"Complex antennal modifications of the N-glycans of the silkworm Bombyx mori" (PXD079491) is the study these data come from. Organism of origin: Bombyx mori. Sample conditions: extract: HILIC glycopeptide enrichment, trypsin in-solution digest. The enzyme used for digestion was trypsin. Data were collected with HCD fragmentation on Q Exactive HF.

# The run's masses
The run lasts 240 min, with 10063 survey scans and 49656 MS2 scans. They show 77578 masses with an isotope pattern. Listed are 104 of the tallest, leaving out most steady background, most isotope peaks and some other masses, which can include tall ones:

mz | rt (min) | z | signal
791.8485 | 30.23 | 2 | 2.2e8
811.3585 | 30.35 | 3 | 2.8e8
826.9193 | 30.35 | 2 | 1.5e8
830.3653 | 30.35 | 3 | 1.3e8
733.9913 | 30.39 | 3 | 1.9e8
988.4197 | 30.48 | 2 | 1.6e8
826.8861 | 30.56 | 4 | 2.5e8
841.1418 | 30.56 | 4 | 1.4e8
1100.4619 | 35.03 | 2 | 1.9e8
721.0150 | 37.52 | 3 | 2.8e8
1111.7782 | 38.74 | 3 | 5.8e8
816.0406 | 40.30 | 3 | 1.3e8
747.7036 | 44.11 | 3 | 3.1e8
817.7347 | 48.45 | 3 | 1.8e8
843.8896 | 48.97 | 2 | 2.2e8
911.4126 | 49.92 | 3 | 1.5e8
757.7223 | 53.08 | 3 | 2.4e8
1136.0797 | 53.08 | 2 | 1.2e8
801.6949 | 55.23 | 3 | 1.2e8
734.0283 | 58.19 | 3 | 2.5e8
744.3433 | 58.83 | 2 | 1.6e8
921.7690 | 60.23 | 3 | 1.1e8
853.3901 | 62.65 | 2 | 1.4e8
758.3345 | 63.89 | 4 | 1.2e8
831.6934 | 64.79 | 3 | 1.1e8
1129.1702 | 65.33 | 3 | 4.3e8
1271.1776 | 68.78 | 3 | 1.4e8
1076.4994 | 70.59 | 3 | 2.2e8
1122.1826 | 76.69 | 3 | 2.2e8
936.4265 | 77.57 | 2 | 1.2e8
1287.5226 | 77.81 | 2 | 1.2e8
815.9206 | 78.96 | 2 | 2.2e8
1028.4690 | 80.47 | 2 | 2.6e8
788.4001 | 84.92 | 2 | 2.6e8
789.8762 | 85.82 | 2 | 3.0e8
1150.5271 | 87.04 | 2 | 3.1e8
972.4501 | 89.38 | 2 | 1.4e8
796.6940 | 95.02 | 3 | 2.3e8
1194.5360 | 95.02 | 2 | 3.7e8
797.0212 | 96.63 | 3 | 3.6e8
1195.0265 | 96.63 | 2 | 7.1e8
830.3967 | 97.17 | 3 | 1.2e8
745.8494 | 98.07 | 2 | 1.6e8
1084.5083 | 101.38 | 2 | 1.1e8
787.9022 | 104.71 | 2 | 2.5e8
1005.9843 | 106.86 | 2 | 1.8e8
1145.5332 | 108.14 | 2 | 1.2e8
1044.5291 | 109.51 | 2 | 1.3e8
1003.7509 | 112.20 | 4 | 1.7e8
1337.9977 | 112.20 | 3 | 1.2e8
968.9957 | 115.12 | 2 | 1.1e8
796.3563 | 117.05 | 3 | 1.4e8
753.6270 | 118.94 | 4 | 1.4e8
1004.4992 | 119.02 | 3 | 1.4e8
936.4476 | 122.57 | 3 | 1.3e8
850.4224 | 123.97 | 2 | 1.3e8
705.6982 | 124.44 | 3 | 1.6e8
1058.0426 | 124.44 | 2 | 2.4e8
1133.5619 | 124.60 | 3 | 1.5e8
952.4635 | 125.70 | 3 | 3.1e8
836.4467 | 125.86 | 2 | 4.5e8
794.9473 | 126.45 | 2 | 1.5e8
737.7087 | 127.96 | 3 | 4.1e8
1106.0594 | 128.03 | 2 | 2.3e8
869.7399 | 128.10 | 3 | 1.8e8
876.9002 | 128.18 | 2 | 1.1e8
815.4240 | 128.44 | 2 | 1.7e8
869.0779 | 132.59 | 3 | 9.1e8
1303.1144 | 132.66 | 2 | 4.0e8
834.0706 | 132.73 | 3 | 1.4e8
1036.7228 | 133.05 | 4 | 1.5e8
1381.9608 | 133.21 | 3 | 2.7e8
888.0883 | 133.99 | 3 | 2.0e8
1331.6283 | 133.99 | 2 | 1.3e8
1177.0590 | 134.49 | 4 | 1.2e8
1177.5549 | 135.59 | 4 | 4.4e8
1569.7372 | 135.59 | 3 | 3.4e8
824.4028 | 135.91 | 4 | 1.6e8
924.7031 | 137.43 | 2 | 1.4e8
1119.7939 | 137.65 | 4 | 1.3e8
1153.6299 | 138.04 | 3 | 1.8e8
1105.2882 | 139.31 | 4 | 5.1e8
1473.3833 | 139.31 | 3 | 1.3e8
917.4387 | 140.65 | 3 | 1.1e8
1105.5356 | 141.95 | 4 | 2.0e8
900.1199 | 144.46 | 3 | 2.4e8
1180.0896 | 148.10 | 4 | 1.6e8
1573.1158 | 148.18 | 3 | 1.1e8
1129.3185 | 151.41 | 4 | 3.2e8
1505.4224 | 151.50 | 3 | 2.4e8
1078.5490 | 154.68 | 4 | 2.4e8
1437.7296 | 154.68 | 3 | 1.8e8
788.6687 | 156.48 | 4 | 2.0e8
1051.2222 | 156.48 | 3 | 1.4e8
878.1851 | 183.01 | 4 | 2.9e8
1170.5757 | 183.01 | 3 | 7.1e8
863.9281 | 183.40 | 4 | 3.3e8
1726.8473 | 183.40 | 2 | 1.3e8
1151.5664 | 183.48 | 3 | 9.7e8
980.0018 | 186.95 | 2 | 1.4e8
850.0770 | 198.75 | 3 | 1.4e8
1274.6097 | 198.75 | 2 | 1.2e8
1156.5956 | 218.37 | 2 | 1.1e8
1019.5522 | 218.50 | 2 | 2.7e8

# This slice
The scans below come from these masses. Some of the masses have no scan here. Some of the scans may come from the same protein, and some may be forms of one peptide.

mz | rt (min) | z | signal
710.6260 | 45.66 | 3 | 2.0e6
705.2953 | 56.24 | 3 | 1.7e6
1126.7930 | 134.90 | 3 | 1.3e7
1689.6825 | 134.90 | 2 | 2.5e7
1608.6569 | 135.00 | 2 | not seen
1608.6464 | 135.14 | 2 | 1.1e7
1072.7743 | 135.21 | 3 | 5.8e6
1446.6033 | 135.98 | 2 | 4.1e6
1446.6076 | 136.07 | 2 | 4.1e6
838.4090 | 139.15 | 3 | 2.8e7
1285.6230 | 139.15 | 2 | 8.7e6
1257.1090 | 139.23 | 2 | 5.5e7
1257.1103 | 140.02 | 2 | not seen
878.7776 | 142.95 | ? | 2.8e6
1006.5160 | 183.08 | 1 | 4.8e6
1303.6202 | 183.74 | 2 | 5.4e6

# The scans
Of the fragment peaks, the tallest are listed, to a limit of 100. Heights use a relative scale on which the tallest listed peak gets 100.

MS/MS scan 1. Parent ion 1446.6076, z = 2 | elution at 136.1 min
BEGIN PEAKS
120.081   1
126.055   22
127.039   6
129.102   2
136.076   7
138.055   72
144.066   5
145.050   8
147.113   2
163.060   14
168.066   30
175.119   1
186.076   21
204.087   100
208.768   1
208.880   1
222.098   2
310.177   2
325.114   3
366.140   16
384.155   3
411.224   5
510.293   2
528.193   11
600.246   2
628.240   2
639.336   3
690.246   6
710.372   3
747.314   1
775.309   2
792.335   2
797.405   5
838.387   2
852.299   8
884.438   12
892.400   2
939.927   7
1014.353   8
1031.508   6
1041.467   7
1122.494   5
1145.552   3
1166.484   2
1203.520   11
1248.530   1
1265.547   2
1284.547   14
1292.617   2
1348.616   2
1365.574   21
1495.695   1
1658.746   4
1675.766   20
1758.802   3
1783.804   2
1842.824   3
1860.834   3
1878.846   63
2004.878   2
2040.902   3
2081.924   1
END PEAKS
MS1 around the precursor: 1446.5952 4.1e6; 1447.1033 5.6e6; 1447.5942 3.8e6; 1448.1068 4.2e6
Putative peptide: YGYFNFSSAEVTYK carrying about 1216 Da of N-glycan of unsettled composition
Certainty: fairly high
From: Translocon-associated protein subunit beta (732862, Q2F5V9)
Annotation:
- imm F, 120.081
- y1-H2O, 129.102
- imm Y, 136.076
- ox HexNAc fragment, 138.055
- ox HexNAc fragment, 144.066
- y1, 147.113
- ox HexNAc-2H2O, 168.066
- ox HexNAc-H2O, 186.076
- ox HexNAc, 204.087
- y2, 310.177
- ox HexHexNAc, 366.140
- b3, 384.155
- y3, 411.224
- y4, 510.293
- ox Hex2HexNAc, 528.193
- b5-NH3, 628.240
- y5, 639.336
- y6, 710.372
- b6-NH3, 775.309
- b6, 792.335
- y7, 797.405
- Y0++, 838.387
- y8, 884.438
- Y1++, 939.927
- y9, 1031.508
- Y2++, 1041.467
- Y3++, 1122.494
- y10, 1145.552
- b10, 1166.484
- Y4++, 1203.520
- b11-NH3, 1248.530
- b11, 1265.547
- Y5++, 1284.547
- y11, 1292.617
- Y0, 1675.766
- Y1, 1878.846
- Y2, 2081.924

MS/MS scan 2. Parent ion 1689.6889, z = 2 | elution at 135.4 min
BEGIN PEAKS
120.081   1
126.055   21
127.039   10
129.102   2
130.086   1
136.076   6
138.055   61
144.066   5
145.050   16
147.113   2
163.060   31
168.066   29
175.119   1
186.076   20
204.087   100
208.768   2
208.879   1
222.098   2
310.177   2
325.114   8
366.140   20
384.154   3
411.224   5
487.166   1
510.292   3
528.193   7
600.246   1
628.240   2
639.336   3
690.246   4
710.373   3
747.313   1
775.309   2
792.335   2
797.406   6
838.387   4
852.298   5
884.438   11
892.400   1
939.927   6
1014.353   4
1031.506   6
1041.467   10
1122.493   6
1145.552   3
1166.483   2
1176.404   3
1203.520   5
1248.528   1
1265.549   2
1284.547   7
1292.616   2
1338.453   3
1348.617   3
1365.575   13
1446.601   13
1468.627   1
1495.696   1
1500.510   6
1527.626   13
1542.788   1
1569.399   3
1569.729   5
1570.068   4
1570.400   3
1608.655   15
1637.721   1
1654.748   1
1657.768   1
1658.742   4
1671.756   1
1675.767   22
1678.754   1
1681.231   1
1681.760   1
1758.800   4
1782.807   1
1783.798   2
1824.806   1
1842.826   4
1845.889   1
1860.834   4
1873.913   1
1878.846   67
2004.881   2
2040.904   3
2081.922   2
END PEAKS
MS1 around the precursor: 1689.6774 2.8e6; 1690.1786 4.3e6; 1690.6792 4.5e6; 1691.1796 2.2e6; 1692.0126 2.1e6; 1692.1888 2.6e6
Putative peptide: YGYFNFSSAEVTYK plus an N-glycan near 1703 Da; its composition is open
Certainty: fairly high
From: Translocon-associated protein subunit beta (732862, Q2F5V9)
Annotation:
- imm F, 120.081
- y1-H2O, 129.102
- y1-NH3, 130.086
- imm Y, 136.076
- ox HexNAc fragment, 138.055
- ox HexNAc fragment, 144.066
- y1, 147.113
- ox HexNAc-2H2O, 168.066
- ox HexNAc-H2O, 186.076
- ox HexNAc, 204.087
- y2, 310.177
- ox HexHexNAc, 366.140
- b3, 384.154
- y3, 411.224
- y4, 510.292
- ox Hex2HexNAc, 528.193
- b5-NH3, 628.240
- y5, 639.336
- y6, 710.373
- b6-NH3, 775.309
- b6, 792.335
- y7, 797.406
- Y0++, 838.387
- y8, 884.438
- Y1++, 939.927
- y9, 1031.506
- Y2++, 1041.467
- Y3++, 1122.493
- y10, 1145.552
- b10, 1166.483
- Y4++, 1203.520
- b11-NH3, 1248.528
- b11, 1265.549
- Y5++, 1284.547
- y11, 1292.616
- Y0, 1675.767
- Y1, 1878.846
- Y2, 2081.922

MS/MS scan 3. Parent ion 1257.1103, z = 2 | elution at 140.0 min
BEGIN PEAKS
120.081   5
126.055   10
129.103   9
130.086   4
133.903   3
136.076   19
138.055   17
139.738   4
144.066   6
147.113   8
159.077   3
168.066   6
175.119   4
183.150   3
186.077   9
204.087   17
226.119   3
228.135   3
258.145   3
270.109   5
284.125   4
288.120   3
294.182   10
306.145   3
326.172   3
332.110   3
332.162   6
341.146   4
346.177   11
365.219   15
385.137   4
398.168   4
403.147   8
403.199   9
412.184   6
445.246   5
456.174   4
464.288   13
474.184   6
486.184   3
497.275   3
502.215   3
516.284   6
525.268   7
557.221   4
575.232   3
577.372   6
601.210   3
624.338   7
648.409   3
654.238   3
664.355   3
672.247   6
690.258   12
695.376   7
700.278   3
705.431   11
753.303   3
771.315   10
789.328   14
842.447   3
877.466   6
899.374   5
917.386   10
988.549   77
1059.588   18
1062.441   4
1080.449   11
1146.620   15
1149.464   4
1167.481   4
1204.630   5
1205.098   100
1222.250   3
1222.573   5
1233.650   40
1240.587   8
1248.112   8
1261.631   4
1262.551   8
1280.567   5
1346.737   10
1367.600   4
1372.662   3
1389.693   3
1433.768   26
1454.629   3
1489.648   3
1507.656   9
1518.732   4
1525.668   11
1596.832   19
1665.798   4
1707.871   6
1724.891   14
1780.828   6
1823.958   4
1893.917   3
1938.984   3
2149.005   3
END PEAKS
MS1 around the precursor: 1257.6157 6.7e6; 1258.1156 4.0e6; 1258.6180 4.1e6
Putative peptide: ASEDATDVQYSISSAPGEGAIVAFK
Certainty: high
From: Translocon-associated protein subunit beta (732862, Q2F5V9)
Annotation:
- imm F, 120.081
- y1-H2O, 129.103
- y1-NH3, 130.086
- imm Y, 136.076
- y1, 147.113
- b2, 159.077
- internal-APG, 226.119
- internal-VQ, 228.135
- b3-H2O, 270.109
- internal-PGE, 284.125
- b3, 288.120
- y2, 294.182
- internal-SED, 332.110
- internal-PGEG, 341.146
- y3, 365.219
- b4-H2O, 385.137
- b4, 403.147
- internal-PGEGA, 412.184
- b5-H2O, 456.174
- y4, 464.288
- b5, 474.184
- internal-PGEGAI, 525.268
- b6-H2O, 557.221
- b6, 575.232
- y5, 577.372
- y6, 648.409
- b7-H2O, 672.247
- b7, 690.258
- y7, 705.431
- b8-H2O, 771.315
- b8, 789.328
- b9-H2O, 899.374
- b9, 917.386
- y10, 988.549
- y11, 1059.588
- b10-H2O, 1062.441
- b10, 1080.449
- y12, 1146.620
- b11-H2O, 1149.464
- b11, 1167.481
- y13, 1233.650
- precursor-H2O++, 1248.112
- b12-H2O, 1262.551
- b12, 1280.567
- y14, 1346.737
- b13, 1367.600
- y15, 1433.768
- b14, 1454.629
- b15-H2O, 1507.656
- b15, 1525.668
- y16, 1596.832
- y17-NH3, 1707.871
- y17, 1724.891
- y18, 1823.958
- y19, 1938.984
- b22, 2149.005

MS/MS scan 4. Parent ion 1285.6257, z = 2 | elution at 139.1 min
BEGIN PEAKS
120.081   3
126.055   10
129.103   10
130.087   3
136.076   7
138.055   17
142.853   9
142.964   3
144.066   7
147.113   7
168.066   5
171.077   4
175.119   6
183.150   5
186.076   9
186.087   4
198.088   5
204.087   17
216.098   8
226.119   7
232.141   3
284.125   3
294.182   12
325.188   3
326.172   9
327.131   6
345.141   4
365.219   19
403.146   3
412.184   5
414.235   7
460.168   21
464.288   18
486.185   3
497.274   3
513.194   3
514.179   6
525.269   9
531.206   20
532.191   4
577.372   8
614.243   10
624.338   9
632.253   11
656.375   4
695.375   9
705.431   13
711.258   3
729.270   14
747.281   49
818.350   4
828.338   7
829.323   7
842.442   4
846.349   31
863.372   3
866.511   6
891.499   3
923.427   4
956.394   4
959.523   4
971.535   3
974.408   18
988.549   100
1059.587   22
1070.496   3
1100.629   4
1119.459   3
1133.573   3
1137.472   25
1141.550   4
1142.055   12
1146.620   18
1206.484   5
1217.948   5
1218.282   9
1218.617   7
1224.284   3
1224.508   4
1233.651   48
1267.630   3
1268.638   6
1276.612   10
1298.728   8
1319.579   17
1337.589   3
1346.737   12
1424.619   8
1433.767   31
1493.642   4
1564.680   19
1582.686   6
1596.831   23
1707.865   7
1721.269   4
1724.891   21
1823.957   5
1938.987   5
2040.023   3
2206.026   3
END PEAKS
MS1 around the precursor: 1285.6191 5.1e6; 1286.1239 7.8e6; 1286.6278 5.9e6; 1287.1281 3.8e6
Against scan 3, this peptide measures about 57.03 Da heavier. Shared peaks include scan 3's y12, y13, y14, y15, y16, y17, y18 and y19. Shifted by that mass: that scan's b3 to 345.141, b4 to 460.168, b5 to 531.206, b6 to 632.253, b7 to 747.281.
Putative peptide: [Carbamidomethyl]-ASEDATDVQYSISSAPGEGAIVAFK
Certainty: medium
From: Translocon-associated protein subunit beta (732862, Q2F5V9), if the peptide is right
Annotation:
- imm F, 120.081
- y1-H2O, 129.103
- y1-NH3, 130.087
- imm Y, 136.076
- y1, 147.113
- b2-H2O, 198.088
- b2, 216.098
- internal-APG, 226.119
- internal-PGE, 284.125
- y2, 294.182
- b3-H2O, 327.131
- b3, 345.141
- y3, 365.219
- internal-SEDA, 403.146
- internal-PGEGA, 412.184
- b4, 460.168
- y4, 464.288
- b5-H2O, 513.194
- internal-PGEGAI, 525.269
- b5, 531.206
- y5, 577.372
- b6-H2O, 614.243
- b6, 632.253
- y7, 705.431
- b7-H2O, 729.270
- b7, 747.281
- a8, 818.350
- b8-H2O, 828.338
- b8, 846.349
- y9, 891.499
- b9-H2O, 956.394
- b9, 974.408
- y10, 988.549
- y11, 1059.587
- b10-H2O, 1119.459
- b10, 1137.472
- y12, 1146.620
- b11-H2O, 1206.484
- b11, 1224.508
- y13, 1233.651
- precursor-H2O++, 1276.612
- b12-H2O, 1319.579
- b12, 1337.589
- y14, 1346.737
- b13, 1424.619
- y15, 1433.767
- b14-H2O, 1493.642
- b15-H2O, 1564.680
- b15, 1582.686
- y16, 1596.831
- y17-NH3, 1707.865
- y17, 1724.891
- y18, 1823.957
- y19, 1938.987
- y20, 2040.023
- b22, 2206.026

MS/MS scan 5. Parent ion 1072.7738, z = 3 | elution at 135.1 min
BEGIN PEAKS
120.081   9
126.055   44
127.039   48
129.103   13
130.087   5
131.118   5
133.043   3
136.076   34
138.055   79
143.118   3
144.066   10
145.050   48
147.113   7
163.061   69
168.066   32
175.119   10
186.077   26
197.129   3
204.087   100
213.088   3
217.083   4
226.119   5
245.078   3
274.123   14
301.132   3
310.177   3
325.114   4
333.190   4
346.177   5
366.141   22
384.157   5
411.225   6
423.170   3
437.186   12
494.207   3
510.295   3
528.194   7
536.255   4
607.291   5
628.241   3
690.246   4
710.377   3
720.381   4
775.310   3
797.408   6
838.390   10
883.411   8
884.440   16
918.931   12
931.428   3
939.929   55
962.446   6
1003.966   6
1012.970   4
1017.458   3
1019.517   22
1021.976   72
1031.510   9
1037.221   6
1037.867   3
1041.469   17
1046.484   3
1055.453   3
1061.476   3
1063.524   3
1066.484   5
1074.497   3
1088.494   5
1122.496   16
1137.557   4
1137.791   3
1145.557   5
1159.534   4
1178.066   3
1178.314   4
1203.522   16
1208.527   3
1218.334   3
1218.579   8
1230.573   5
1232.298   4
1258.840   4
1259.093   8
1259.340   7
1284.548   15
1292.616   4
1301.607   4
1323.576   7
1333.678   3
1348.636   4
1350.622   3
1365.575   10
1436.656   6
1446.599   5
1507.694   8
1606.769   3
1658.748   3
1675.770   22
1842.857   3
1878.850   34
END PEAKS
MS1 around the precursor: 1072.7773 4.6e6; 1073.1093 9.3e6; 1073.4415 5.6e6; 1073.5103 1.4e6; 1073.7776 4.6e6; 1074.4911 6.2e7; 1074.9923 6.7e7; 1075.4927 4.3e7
Putative peptide: YGYFN[Glycan:HexNAc2Hex7]FSSAEVTYK
Certainty: fairly high
From: Translocon-associated protein subunit beta (732862, Q2F5V9)
Annotation:
- imm F, 120.081
- y1-H2O, 129.103
- y1-NH3, 130.087
- imm Y, 136.076
- ox HexNAc fragment, 138.055
- ox HexNAc fragment, 144.066
- y1, 147.113
- ox HexNAc-2H2O, 168.066
- ox HexNAc-H2O, 186.077
- ox HexNAc, 204.087
- y2, 310.177
- ox HexHexNAc, 366.141
- b3, 384.157
- y3, 411.225
- y4, 510.295
- ox Hex2HexNAc, 528.194
- b5-NH3, 628.241
- y6, 710.377
- b6-NH3, 775.310
- y7, 797.408
- Y0++, 838.390
- y8, 884.440
- Y1++, 939.929
- y9, 1031.510
- Y2++, 1041.469
- Y3++, 1122.496
- y10, 1145.557
- Y4++, 1203.522
- Y5++, 1284.548
- y11, 1292.616
- Y0, 1675.770
- Y1, 1878.850

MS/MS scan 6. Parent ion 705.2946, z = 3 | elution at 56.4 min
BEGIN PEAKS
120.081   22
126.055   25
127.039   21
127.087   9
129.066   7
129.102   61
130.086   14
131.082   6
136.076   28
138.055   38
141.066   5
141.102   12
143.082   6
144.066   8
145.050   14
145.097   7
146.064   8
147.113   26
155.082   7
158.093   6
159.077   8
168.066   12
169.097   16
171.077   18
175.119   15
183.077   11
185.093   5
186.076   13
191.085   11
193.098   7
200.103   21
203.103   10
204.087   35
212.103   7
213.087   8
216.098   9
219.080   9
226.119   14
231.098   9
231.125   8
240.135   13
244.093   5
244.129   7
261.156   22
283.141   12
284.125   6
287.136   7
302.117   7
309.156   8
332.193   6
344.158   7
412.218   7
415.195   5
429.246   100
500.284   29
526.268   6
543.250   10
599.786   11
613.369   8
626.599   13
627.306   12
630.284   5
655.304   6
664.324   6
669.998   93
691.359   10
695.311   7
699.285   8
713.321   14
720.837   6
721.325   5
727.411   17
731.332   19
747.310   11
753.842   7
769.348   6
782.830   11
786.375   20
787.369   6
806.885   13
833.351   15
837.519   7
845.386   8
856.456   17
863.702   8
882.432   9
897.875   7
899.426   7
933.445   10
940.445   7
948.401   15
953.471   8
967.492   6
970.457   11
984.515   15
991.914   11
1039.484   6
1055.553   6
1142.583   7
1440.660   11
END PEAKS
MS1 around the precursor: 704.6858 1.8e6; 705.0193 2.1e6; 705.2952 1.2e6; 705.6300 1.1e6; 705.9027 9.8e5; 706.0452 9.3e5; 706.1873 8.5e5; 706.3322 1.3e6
Putative peptide: MSTETASEDDNFGTEQSHK
Certainty: high
From: TOG domain-containing protein (A0A8R2LZP2)
Annotation:
- imm F, 120.081
- y1-H2O, 129.102
- y1-NH3, 130.086
- y1, 147.113
- a2, 191.085
- b2, 219.080
- b3-H2O, 302.117
- precursor-H2O+++, 699.285
- y13++, 747.310
- y7-NH3, 769.348
- y14++, 782.830
- y7, 786.375
- y15++, 833.351
- y16++, 897.875
- y8, 933.445
- y17++, 948.401
- y18++, 991.914

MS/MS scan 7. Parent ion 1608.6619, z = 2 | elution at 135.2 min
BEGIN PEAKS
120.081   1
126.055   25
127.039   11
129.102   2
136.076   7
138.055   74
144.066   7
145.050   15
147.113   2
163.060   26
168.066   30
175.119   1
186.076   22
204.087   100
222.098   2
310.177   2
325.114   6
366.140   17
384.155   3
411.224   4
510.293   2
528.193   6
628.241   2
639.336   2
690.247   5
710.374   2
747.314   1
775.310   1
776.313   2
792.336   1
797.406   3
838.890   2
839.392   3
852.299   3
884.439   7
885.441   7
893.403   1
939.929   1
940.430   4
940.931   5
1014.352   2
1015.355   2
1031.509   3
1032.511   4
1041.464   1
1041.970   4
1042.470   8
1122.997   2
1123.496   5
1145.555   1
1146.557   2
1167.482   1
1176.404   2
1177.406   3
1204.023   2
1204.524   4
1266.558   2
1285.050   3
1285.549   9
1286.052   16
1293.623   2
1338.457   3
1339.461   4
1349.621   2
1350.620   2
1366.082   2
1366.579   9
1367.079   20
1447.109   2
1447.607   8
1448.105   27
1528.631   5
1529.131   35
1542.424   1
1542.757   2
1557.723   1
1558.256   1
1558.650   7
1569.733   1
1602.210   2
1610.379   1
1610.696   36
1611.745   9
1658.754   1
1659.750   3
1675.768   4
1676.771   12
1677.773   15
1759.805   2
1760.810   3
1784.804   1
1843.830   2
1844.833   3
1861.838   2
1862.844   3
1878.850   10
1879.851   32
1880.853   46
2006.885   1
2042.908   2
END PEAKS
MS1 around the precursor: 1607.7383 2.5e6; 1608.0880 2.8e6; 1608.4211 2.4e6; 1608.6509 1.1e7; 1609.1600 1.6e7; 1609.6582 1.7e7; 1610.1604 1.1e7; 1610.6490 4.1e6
Putative peptide: YGYFNFSSAEVTYK with an N-glycan of about 1541 Da, composition not settled
Certainty: fairly high
From: Translocon-associated protein subunit beta (732862, Q2F5V9)
Annotation:
- imm F, 120.081
- y1-H2O, 129.102
- imm Y, 136.076
- ox HexNAc fragment, 138.055
- ox HexNAc fragment, 144.066
- y1, 147.113
- ox HexNAc-2H2O, 168.066
- ox HexNAc-H2O, 186.076
- ox HexNAc, 204.087
- y2, 310.177
- ox HexHexNAc, 366.140
- b3, 384.155
- y3, 411.224
- y4, 510.293
- ox Hex2HexNAc, 528.193
- b5-NH3, 628.241
- y5, 639.336
- y6, 710.374
- b6-NH3, 775.310
- b6, 792.336
- y7, 797.406
- y8, 884.439
- y8 isotope, 885.441
- Y1++, 939.929
- y9, 1031.509
- y9 isotope, 1032.511
- Y2++, 1041.464
- y10, 1145.555
- Y0, 1675.768
- Y1, 1878.850

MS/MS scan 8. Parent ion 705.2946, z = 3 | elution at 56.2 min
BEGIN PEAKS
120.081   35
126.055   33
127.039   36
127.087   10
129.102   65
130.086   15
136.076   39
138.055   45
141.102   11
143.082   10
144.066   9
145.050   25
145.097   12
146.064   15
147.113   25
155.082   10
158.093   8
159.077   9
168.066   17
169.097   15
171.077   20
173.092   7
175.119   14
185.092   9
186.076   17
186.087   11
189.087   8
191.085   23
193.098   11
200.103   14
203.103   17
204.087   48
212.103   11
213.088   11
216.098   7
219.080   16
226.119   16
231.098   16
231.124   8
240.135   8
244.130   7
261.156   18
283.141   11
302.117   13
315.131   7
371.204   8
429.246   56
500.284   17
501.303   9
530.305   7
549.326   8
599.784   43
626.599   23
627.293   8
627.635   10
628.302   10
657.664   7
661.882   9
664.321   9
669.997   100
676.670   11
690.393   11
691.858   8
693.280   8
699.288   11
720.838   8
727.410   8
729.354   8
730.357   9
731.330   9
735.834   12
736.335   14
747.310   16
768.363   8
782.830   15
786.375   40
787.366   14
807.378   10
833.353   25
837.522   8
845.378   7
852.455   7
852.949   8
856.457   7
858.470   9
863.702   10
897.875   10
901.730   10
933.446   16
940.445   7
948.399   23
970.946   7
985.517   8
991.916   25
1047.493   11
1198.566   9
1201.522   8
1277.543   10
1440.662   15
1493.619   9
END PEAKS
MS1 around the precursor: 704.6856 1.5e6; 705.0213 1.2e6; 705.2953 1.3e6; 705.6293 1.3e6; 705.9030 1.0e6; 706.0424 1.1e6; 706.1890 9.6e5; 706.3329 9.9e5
The same precursor as scan 6 and at about the same time. Recurring here: that scan's y7, y8, y13++, y14++, y15++, y16++, y17++ and y18++.
Putative peptide: MSTETASEDDNFGTEQSHK
Certainty: high
From: TOG domain-containing protein (A0A8R2LZP2)
Annotation:
- imm F, 120.081
- y1-H2O, 129.102
- y1-NH3, 130.086
- y1, 147.113
- a2, 191.085
- b2, 219.080
- b3-H2O, 302.117
- y3, 371.204
- y5, 628.302
- precursor-H2O+++, 699.288
- y6, 729.354
- y13++, 747.310
- y7-H2O, 768.363
- y14++, 782.830
- y7, 786.375
- y15++, 833.353
- y16++, 897.875
- y8, 933.446
- y17++, 948.399
- y18++, 991.916
- y9, 1047.493
- y11, 1277.543
- y13, 1493.619

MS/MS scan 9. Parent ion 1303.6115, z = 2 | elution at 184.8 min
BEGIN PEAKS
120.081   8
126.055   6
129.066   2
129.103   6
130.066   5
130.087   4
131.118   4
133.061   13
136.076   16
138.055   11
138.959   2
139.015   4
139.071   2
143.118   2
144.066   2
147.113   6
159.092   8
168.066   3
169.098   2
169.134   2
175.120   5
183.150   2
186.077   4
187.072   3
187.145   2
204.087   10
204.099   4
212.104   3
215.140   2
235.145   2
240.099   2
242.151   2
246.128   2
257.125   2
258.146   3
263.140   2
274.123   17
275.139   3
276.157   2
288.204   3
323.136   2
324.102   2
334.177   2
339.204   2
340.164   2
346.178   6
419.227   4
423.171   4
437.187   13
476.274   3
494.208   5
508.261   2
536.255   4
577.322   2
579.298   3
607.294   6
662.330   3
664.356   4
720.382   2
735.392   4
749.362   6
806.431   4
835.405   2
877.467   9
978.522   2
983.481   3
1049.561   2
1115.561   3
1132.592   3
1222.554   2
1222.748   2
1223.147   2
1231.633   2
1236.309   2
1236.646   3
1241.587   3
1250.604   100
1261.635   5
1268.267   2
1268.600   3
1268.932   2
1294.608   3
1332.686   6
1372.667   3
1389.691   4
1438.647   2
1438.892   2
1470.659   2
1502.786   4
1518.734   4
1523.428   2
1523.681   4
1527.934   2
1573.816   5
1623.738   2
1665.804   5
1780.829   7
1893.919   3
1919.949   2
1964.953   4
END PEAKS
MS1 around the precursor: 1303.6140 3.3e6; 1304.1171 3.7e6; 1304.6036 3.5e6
Putative peptide: no confident match
Some peaks fit a peptide that may have been co-isolated: LC[Carbamidomethyl]YVALDFEQEMQTAAASTSLEK, charge 2, m/z 1303.12; its peaks: y1 147.113, b2 274.123, y2 276.157, b3 437.187, y4 476.274, b4 536.255, y5 577.322, b5 607.294, y6 664.356, y7 735.392, y8 806.431, b7 835.405, y9 877.467

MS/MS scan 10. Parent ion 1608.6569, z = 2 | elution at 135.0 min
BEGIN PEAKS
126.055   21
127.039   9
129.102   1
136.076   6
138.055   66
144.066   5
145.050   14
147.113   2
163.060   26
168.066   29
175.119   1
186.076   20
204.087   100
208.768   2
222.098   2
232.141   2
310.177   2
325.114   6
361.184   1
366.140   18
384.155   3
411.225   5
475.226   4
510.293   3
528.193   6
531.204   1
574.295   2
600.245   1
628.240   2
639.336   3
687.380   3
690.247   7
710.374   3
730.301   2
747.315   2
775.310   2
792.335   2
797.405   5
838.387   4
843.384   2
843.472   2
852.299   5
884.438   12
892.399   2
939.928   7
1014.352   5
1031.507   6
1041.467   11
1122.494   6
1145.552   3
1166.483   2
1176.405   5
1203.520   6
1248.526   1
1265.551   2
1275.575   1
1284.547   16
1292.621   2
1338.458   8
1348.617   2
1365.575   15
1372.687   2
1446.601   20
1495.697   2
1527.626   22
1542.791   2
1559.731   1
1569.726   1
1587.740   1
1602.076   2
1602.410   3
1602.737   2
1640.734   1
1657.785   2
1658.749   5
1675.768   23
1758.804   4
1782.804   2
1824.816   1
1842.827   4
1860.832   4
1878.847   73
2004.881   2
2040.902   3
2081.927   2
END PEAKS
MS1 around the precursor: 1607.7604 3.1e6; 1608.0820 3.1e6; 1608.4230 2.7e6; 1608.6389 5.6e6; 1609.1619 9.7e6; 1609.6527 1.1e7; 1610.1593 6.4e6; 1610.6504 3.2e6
Putative peptide: YGYFN[Glycan:HexNAc2Hex7]FSSAEVTYK
Certainty: fairly high
From: Translocon-associated protein subunit beta (732862, Q2F5V9)
Annotation:
- y1-H2O, 129.102
- imm Y, 136.076
- ox HexNAc fragment, 138.055
- ox HexNAc fragment, 144.066
- y1, 147.113
- ox HexNAc-2H2O, 168.066
- ox HexNAc-H2O, 186.076
- ox HexNAc, 204.087
- y2, 310.177
- ox HexHexNAc, 366.140
- b3, 384.155
- y3, 411.225
- y4, 510.293
- ox Hex2HexNAc, 528.193
- b5-NH3, 628.240
- y5, 639.336
- y6, 710.374
- b6-NH3, 775.310
- b6, 792.335
- y7, 797.405
- Y0++, 838.387
- y8, 884.438
- Y1++, 939.928
- y9, 1031.507
- Y2++, 1041.467
- Y3++, 1122.494
- y10, 1145.552
- b10, 1166.483
- Y4++, 1203.520
- b11-NH3, 1248.526
- b11, 1265.551
- Y5++, 1284.547
- y11, 1292.621
- Y0, 1675.768
- Y1, 1878.847
- Y2, 2081.927

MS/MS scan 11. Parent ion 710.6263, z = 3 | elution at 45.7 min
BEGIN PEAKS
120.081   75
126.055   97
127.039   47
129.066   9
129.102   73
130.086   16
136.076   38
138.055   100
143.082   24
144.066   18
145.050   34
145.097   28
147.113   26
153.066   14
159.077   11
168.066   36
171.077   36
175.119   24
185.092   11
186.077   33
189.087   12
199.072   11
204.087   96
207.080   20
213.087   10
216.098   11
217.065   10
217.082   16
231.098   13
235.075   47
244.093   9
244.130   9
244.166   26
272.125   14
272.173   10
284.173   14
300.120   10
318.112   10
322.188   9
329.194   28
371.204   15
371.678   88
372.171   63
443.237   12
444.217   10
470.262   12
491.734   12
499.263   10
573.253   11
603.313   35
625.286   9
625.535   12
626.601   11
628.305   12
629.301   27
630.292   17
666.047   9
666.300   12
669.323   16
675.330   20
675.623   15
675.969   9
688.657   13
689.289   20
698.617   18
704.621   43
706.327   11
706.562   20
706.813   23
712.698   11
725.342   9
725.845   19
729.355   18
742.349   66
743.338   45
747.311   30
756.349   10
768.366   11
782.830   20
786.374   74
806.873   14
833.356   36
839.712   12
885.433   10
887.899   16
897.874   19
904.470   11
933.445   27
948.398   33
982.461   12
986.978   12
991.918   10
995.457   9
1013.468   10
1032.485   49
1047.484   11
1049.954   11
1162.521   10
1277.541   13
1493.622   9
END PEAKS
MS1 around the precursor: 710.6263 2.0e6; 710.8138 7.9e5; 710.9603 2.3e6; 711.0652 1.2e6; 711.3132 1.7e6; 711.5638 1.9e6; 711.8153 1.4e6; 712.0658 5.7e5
Relative to scan 6, the neutral mass is about 16.00 Da heavier. Recurring here: that scan's y7, y8, y13++, y14++, y15++, y16++, y17++ and y18++. Moved by the same mass: scan 6's b2 to 235.075.
Putative peptide: M[Oxidation]STETASEDDNFGTEQSHK
Certainty: high
From: TOG domain-containing protein (A0A8R2LZP2)
Annotation:
- imm F, 120.081
- y1-H2O, 129.102
- y1-NH3, 130.086
- y1, 147.113
- b2-CH4SO, 171.077
- a2, 207.080
- b2-H2O, 217.065
- b2, 235.075
- b3-CH4SO, 272.125
- y2, 284.173
- b3-H2O, 318.112
- y3, 371.204
- y4, 499.263
- y10-NH3++, 573.253
- y5, 628.305
- precursor-CH4SO+++, 689.289
- precursor-H2O+++, 704.621
- y6, 729.355
- y13++, 747.311
- y7-H2O, 768.366
- y14++, 782.830
- y7, 786.374
- y15++, 833.356
- y16++, 897.874
- y8, 933.445
- y17++, 948.398
- y18++, 991.918
- y9, 1047.484
- y10, 1162.521
- y11, 1277.541
- y13, 1493.622

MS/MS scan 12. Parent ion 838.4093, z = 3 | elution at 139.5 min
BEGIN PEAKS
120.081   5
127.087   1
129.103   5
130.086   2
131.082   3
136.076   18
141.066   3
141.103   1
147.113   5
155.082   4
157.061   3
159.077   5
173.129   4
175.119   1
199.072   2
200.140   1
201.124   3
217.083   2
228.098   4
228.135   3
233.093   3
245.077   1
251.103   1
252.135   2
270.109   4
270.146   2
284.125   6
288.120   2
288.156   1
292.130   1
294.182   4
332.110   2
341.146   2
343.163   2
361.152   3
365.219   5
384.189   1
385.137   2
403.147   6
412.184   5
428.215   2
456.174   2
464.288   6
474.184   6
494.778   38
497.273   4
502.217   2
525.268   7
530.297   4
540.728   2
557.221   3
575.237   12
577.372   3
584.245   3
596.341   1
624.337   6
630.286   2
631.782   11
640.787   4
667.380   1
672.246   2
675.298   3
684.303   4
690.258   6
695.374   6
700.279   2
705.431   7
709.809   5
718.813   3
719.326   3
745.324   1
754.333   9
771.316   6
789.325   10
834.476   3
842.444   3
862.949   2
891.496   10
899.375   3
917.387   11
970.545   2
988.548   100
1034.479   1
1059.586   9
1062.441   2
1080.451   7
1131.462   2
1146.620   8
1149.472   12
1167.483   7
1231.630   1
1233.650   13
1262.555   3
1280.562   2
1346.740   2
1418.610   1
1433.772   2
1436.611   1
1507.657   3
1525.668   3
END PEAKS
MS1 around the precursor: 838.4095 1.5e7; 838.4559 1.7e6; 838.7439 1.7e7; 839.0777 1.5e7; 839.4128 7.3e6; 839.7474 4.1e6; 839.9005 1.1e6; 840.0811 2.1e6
Same neutral mass as scan 3, at another charge. Shared peaks include scan 3's y5, y7, y10, y11, y12, y13, y14 and y15.
Putative peptide: ASEDATDVQYSISSAPGEGAIVAFK
Certainty: high
From: Translocon-associated protein subunit beta (732862, Q2F5V9)
Annotation:
- imm F, 120.081
- internal-PG-CO, 127.087
- y1-H2O, 129.103
- y1-NH3, 130.086
- a2, 131.082
- imm Y, 136.076
- b2-H2O, 141.066
- y1, 147.113
- internal-PG, 155.082
- b2, 159.077
- internal-SI-CO, 173.129
- internal-SE-H2O, 199.072
- internal-VQ-CO, 200.140
- internal-SI, 201.124
- internal-SE, 217.083
- internal-VQ, 228.135
- internal-YS-H2O, 233.093
- internal-ED, 245.077
- internal-YS, 251.103
- b3-H2O, 270.109
- internal-SIS-H2O, 270.146
- internal-PGE, 284.125
- b3, 288.120
- internal-SIS, 288.156
- internal-QY, 292.130
- y2, 294.182
- internal-SED, 332.110
- internal-PGEG, 341.146
- internal-DVQ, 343.163
- y3, 365.219
- b4-H2O, 385.137
- b4, 403.147
- internal-PGEGA, 412.184
- b5-H2O, 456.174
- y4, 464.288
- b5, 474.184
- y10++, 494.778
- internal-PGEGAI, 525.268
- y11++, 530.297
- b6-H2O, 557.221
- b6, 575.237
- y5, 577.372
- b7-H2O, 672.246
- b7, 690.258
- y7, 705.431
- b8-H2O, 771.316
- b8, 789.325
- y8, 834.476
- y17++, 862.949
- y9, 891.496
- b9-H2O, 899.375
- b9, 917.387
- y10-H2O, 970.545
- y10, 988.548
- y11, 1059.586
- b10-H2O, 1062.441
- b10, 1080.451
- y12, 1146.620
- b11-H2O, 1149.472
- b11, 1167.483
- y13, 1233.650
- b12-H2O, 1262.555
- b12, 1280.562
- y14, 1346.740
- y15, 1433.772
- b14-H2O, 1436.611
- b15-H2O, 1507.657
- b15, 1525.668

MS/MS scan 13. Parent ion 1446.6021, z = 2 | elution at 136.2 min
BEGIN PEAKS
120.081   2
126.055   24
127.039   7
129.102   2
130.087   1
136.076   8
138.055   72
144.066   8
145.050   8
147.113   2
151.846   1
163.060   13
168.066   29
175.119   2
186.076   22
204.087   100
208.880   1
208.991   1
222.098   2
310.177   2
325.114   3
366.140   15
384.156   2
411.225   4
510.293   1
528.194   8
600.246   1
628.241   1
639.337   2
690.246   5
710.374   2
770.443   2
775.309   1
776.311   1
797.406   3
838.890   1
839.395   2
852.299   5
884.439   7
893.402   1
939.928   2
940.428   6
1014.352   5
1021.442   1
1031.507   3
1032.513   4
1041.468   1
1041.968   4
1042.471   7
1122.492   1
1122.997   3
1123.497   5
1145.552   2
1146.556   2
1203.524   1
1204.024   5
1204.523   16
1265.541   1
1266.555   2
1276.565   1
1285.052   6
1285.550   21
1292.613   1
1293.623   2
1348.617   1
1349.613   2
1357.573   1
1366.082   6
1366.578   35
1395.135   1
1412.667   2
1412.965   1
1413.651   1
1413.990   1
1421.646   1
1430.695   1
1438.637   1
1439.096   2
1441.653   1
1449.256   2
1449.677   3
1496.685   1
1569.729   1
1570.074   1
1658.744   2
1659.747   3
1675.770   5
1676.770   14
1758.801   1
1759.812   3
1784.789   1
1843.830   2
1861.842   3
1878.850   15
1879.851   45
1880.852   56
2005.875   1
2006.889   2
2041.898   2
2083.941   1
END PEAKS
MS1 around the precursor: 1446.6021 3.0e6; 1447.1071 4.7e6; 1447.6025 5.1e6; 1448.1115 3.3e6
Putative peptide: YGYFN[Glycan:HexNAc2Hex5]FSSAEVTYK
Certainty: fairly high
From: Translocon-associated protein subunit beta (732862, Q2F5V9)
Annotation:
- imm F, 120.081
- y1-H2O, 129.102
- y1-NH3, 130.087
- imm Y, 136.076
- ox HexNAc fragment, 138.055
- ox HexNAc fragment, 144.066
- y1, 147.113
- ox HexNAc-2H2O, 168.066
- ox HexNAc-H2O, 186.076
- ox HexNAc, 204.087
- y2, 310.177
- ox HexHexNAc, 366.140
- b3, 384.156
- y3, 411.225
- y4, 510.293
- ox Hex2HexNAc, 528.194
- b5-NH3, 628.241
- y5, 639.337
- y6, 710.374
- b6-NH3, 775.309
- y7, 797.406
- y8, 884.439
- Y1++, 939.928
- y9, 1031.507
- y9 isotope, 1032.513
- Y2++, 1041.468
- Y3++, 1122.492
- Y3++ isotope, 1122.997
- Y3++ 2nd isotope, 1123.497
- y10, 1145.552
- y10 isotope, 1146.556
- Y4++, 1203.524
- b11, 1265.541
- y11, 1292.613
- y11 isotope, 1293.623
- Y0, 1675.770
- Y1, 1878.850

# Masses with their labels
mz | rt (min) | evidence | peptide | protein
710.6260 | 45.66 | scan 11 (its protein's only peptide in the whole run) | M[Oxidation]STETASEDDNFGTEQSHK | TOG domain-containing protein (A0A8R2LZP2) (rests on one peptide)
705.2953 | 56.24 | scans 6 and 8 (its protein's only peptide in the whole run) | MSTETASEDDNFGTEQSHK | TOG domain-containing protein (A0A8R2LZP2) (rests on one peptide)
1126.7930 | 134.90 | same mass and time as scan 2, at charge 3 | YGYFNFSSAEVTYK with an N-glycan of about 1703 Da, composition not settled | Translocon-associated protein subunit beta (Q2F5V9)
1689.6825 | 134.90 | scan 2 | YGYFNFSSAEVTYK carrying about 1703 Da of N-glycan of unsettled composition | Translocon-associated protein subunit beta (Q2F5V9)
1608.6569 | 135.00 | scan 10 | YGYFN[Glycan:HexNAc2Hex7]FSSAEVTYK | Translocon-associated protein subunit beta (Q2F5V9)
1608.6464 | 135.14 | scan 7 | YGYFNFSSAEVTYK with an N-glycan of about 1541 Da, composition not settled | Translocon-associated protein subunit beta (Q2F5V9)
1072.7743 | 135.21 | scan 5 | YGYFN[Glycan:HexNAc2Hex7]FSSAEVTYK | Translocon-associated protein subunit beta (Q2F5V9)
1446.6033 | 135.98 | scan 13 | YGYFN[Glycan:HexNAc2Hex5]FSSAEVTYK | Translocon-associated protein subunit beta (Q2F5V9)
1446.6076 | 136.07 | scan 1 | YGYFNFSSAEVTYK carrying about 1216 Da of N-glycan of unsettled composition | Translocon-associated protein subunit beta (Q2F5V9)
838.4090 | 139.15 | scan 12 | ASEDATDVQYSISSAPGEGAIVAFK | Translocon-associated protein subunit beta (Q2F5V9)
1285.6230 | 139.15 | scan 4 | [Carbamidomethyl]-ASEDATDVQYSISSAPGEGAIVAFK (uncertain) | Translocon-associated protein subunit beta (Q2F5V9), if the peptide is right
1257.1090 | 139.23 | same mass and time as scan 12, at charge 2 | ASEDATDVQYSISSAPGEGAIVAFK | Translocon-associated protein subunit beta (Q2F5V9)
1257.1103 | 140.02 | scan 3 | ASEDATDVQYSISSAPGEGAIVAFK | Translocon-associated protein subunit beta (Q2F5V9)
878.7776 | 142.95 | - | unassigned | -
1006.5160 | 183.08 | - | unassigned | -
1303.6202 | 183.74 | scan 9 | unassigned | -

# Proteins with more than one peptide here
- Scans 1, 2, 3, 5, 7, 10, 12 and 13: 2 peptides of Translocon-associated protein subunit beta (732862, Q2F5V9). These scans cover residues 104-142 of its 190 residues. Scan 4 may belong here too.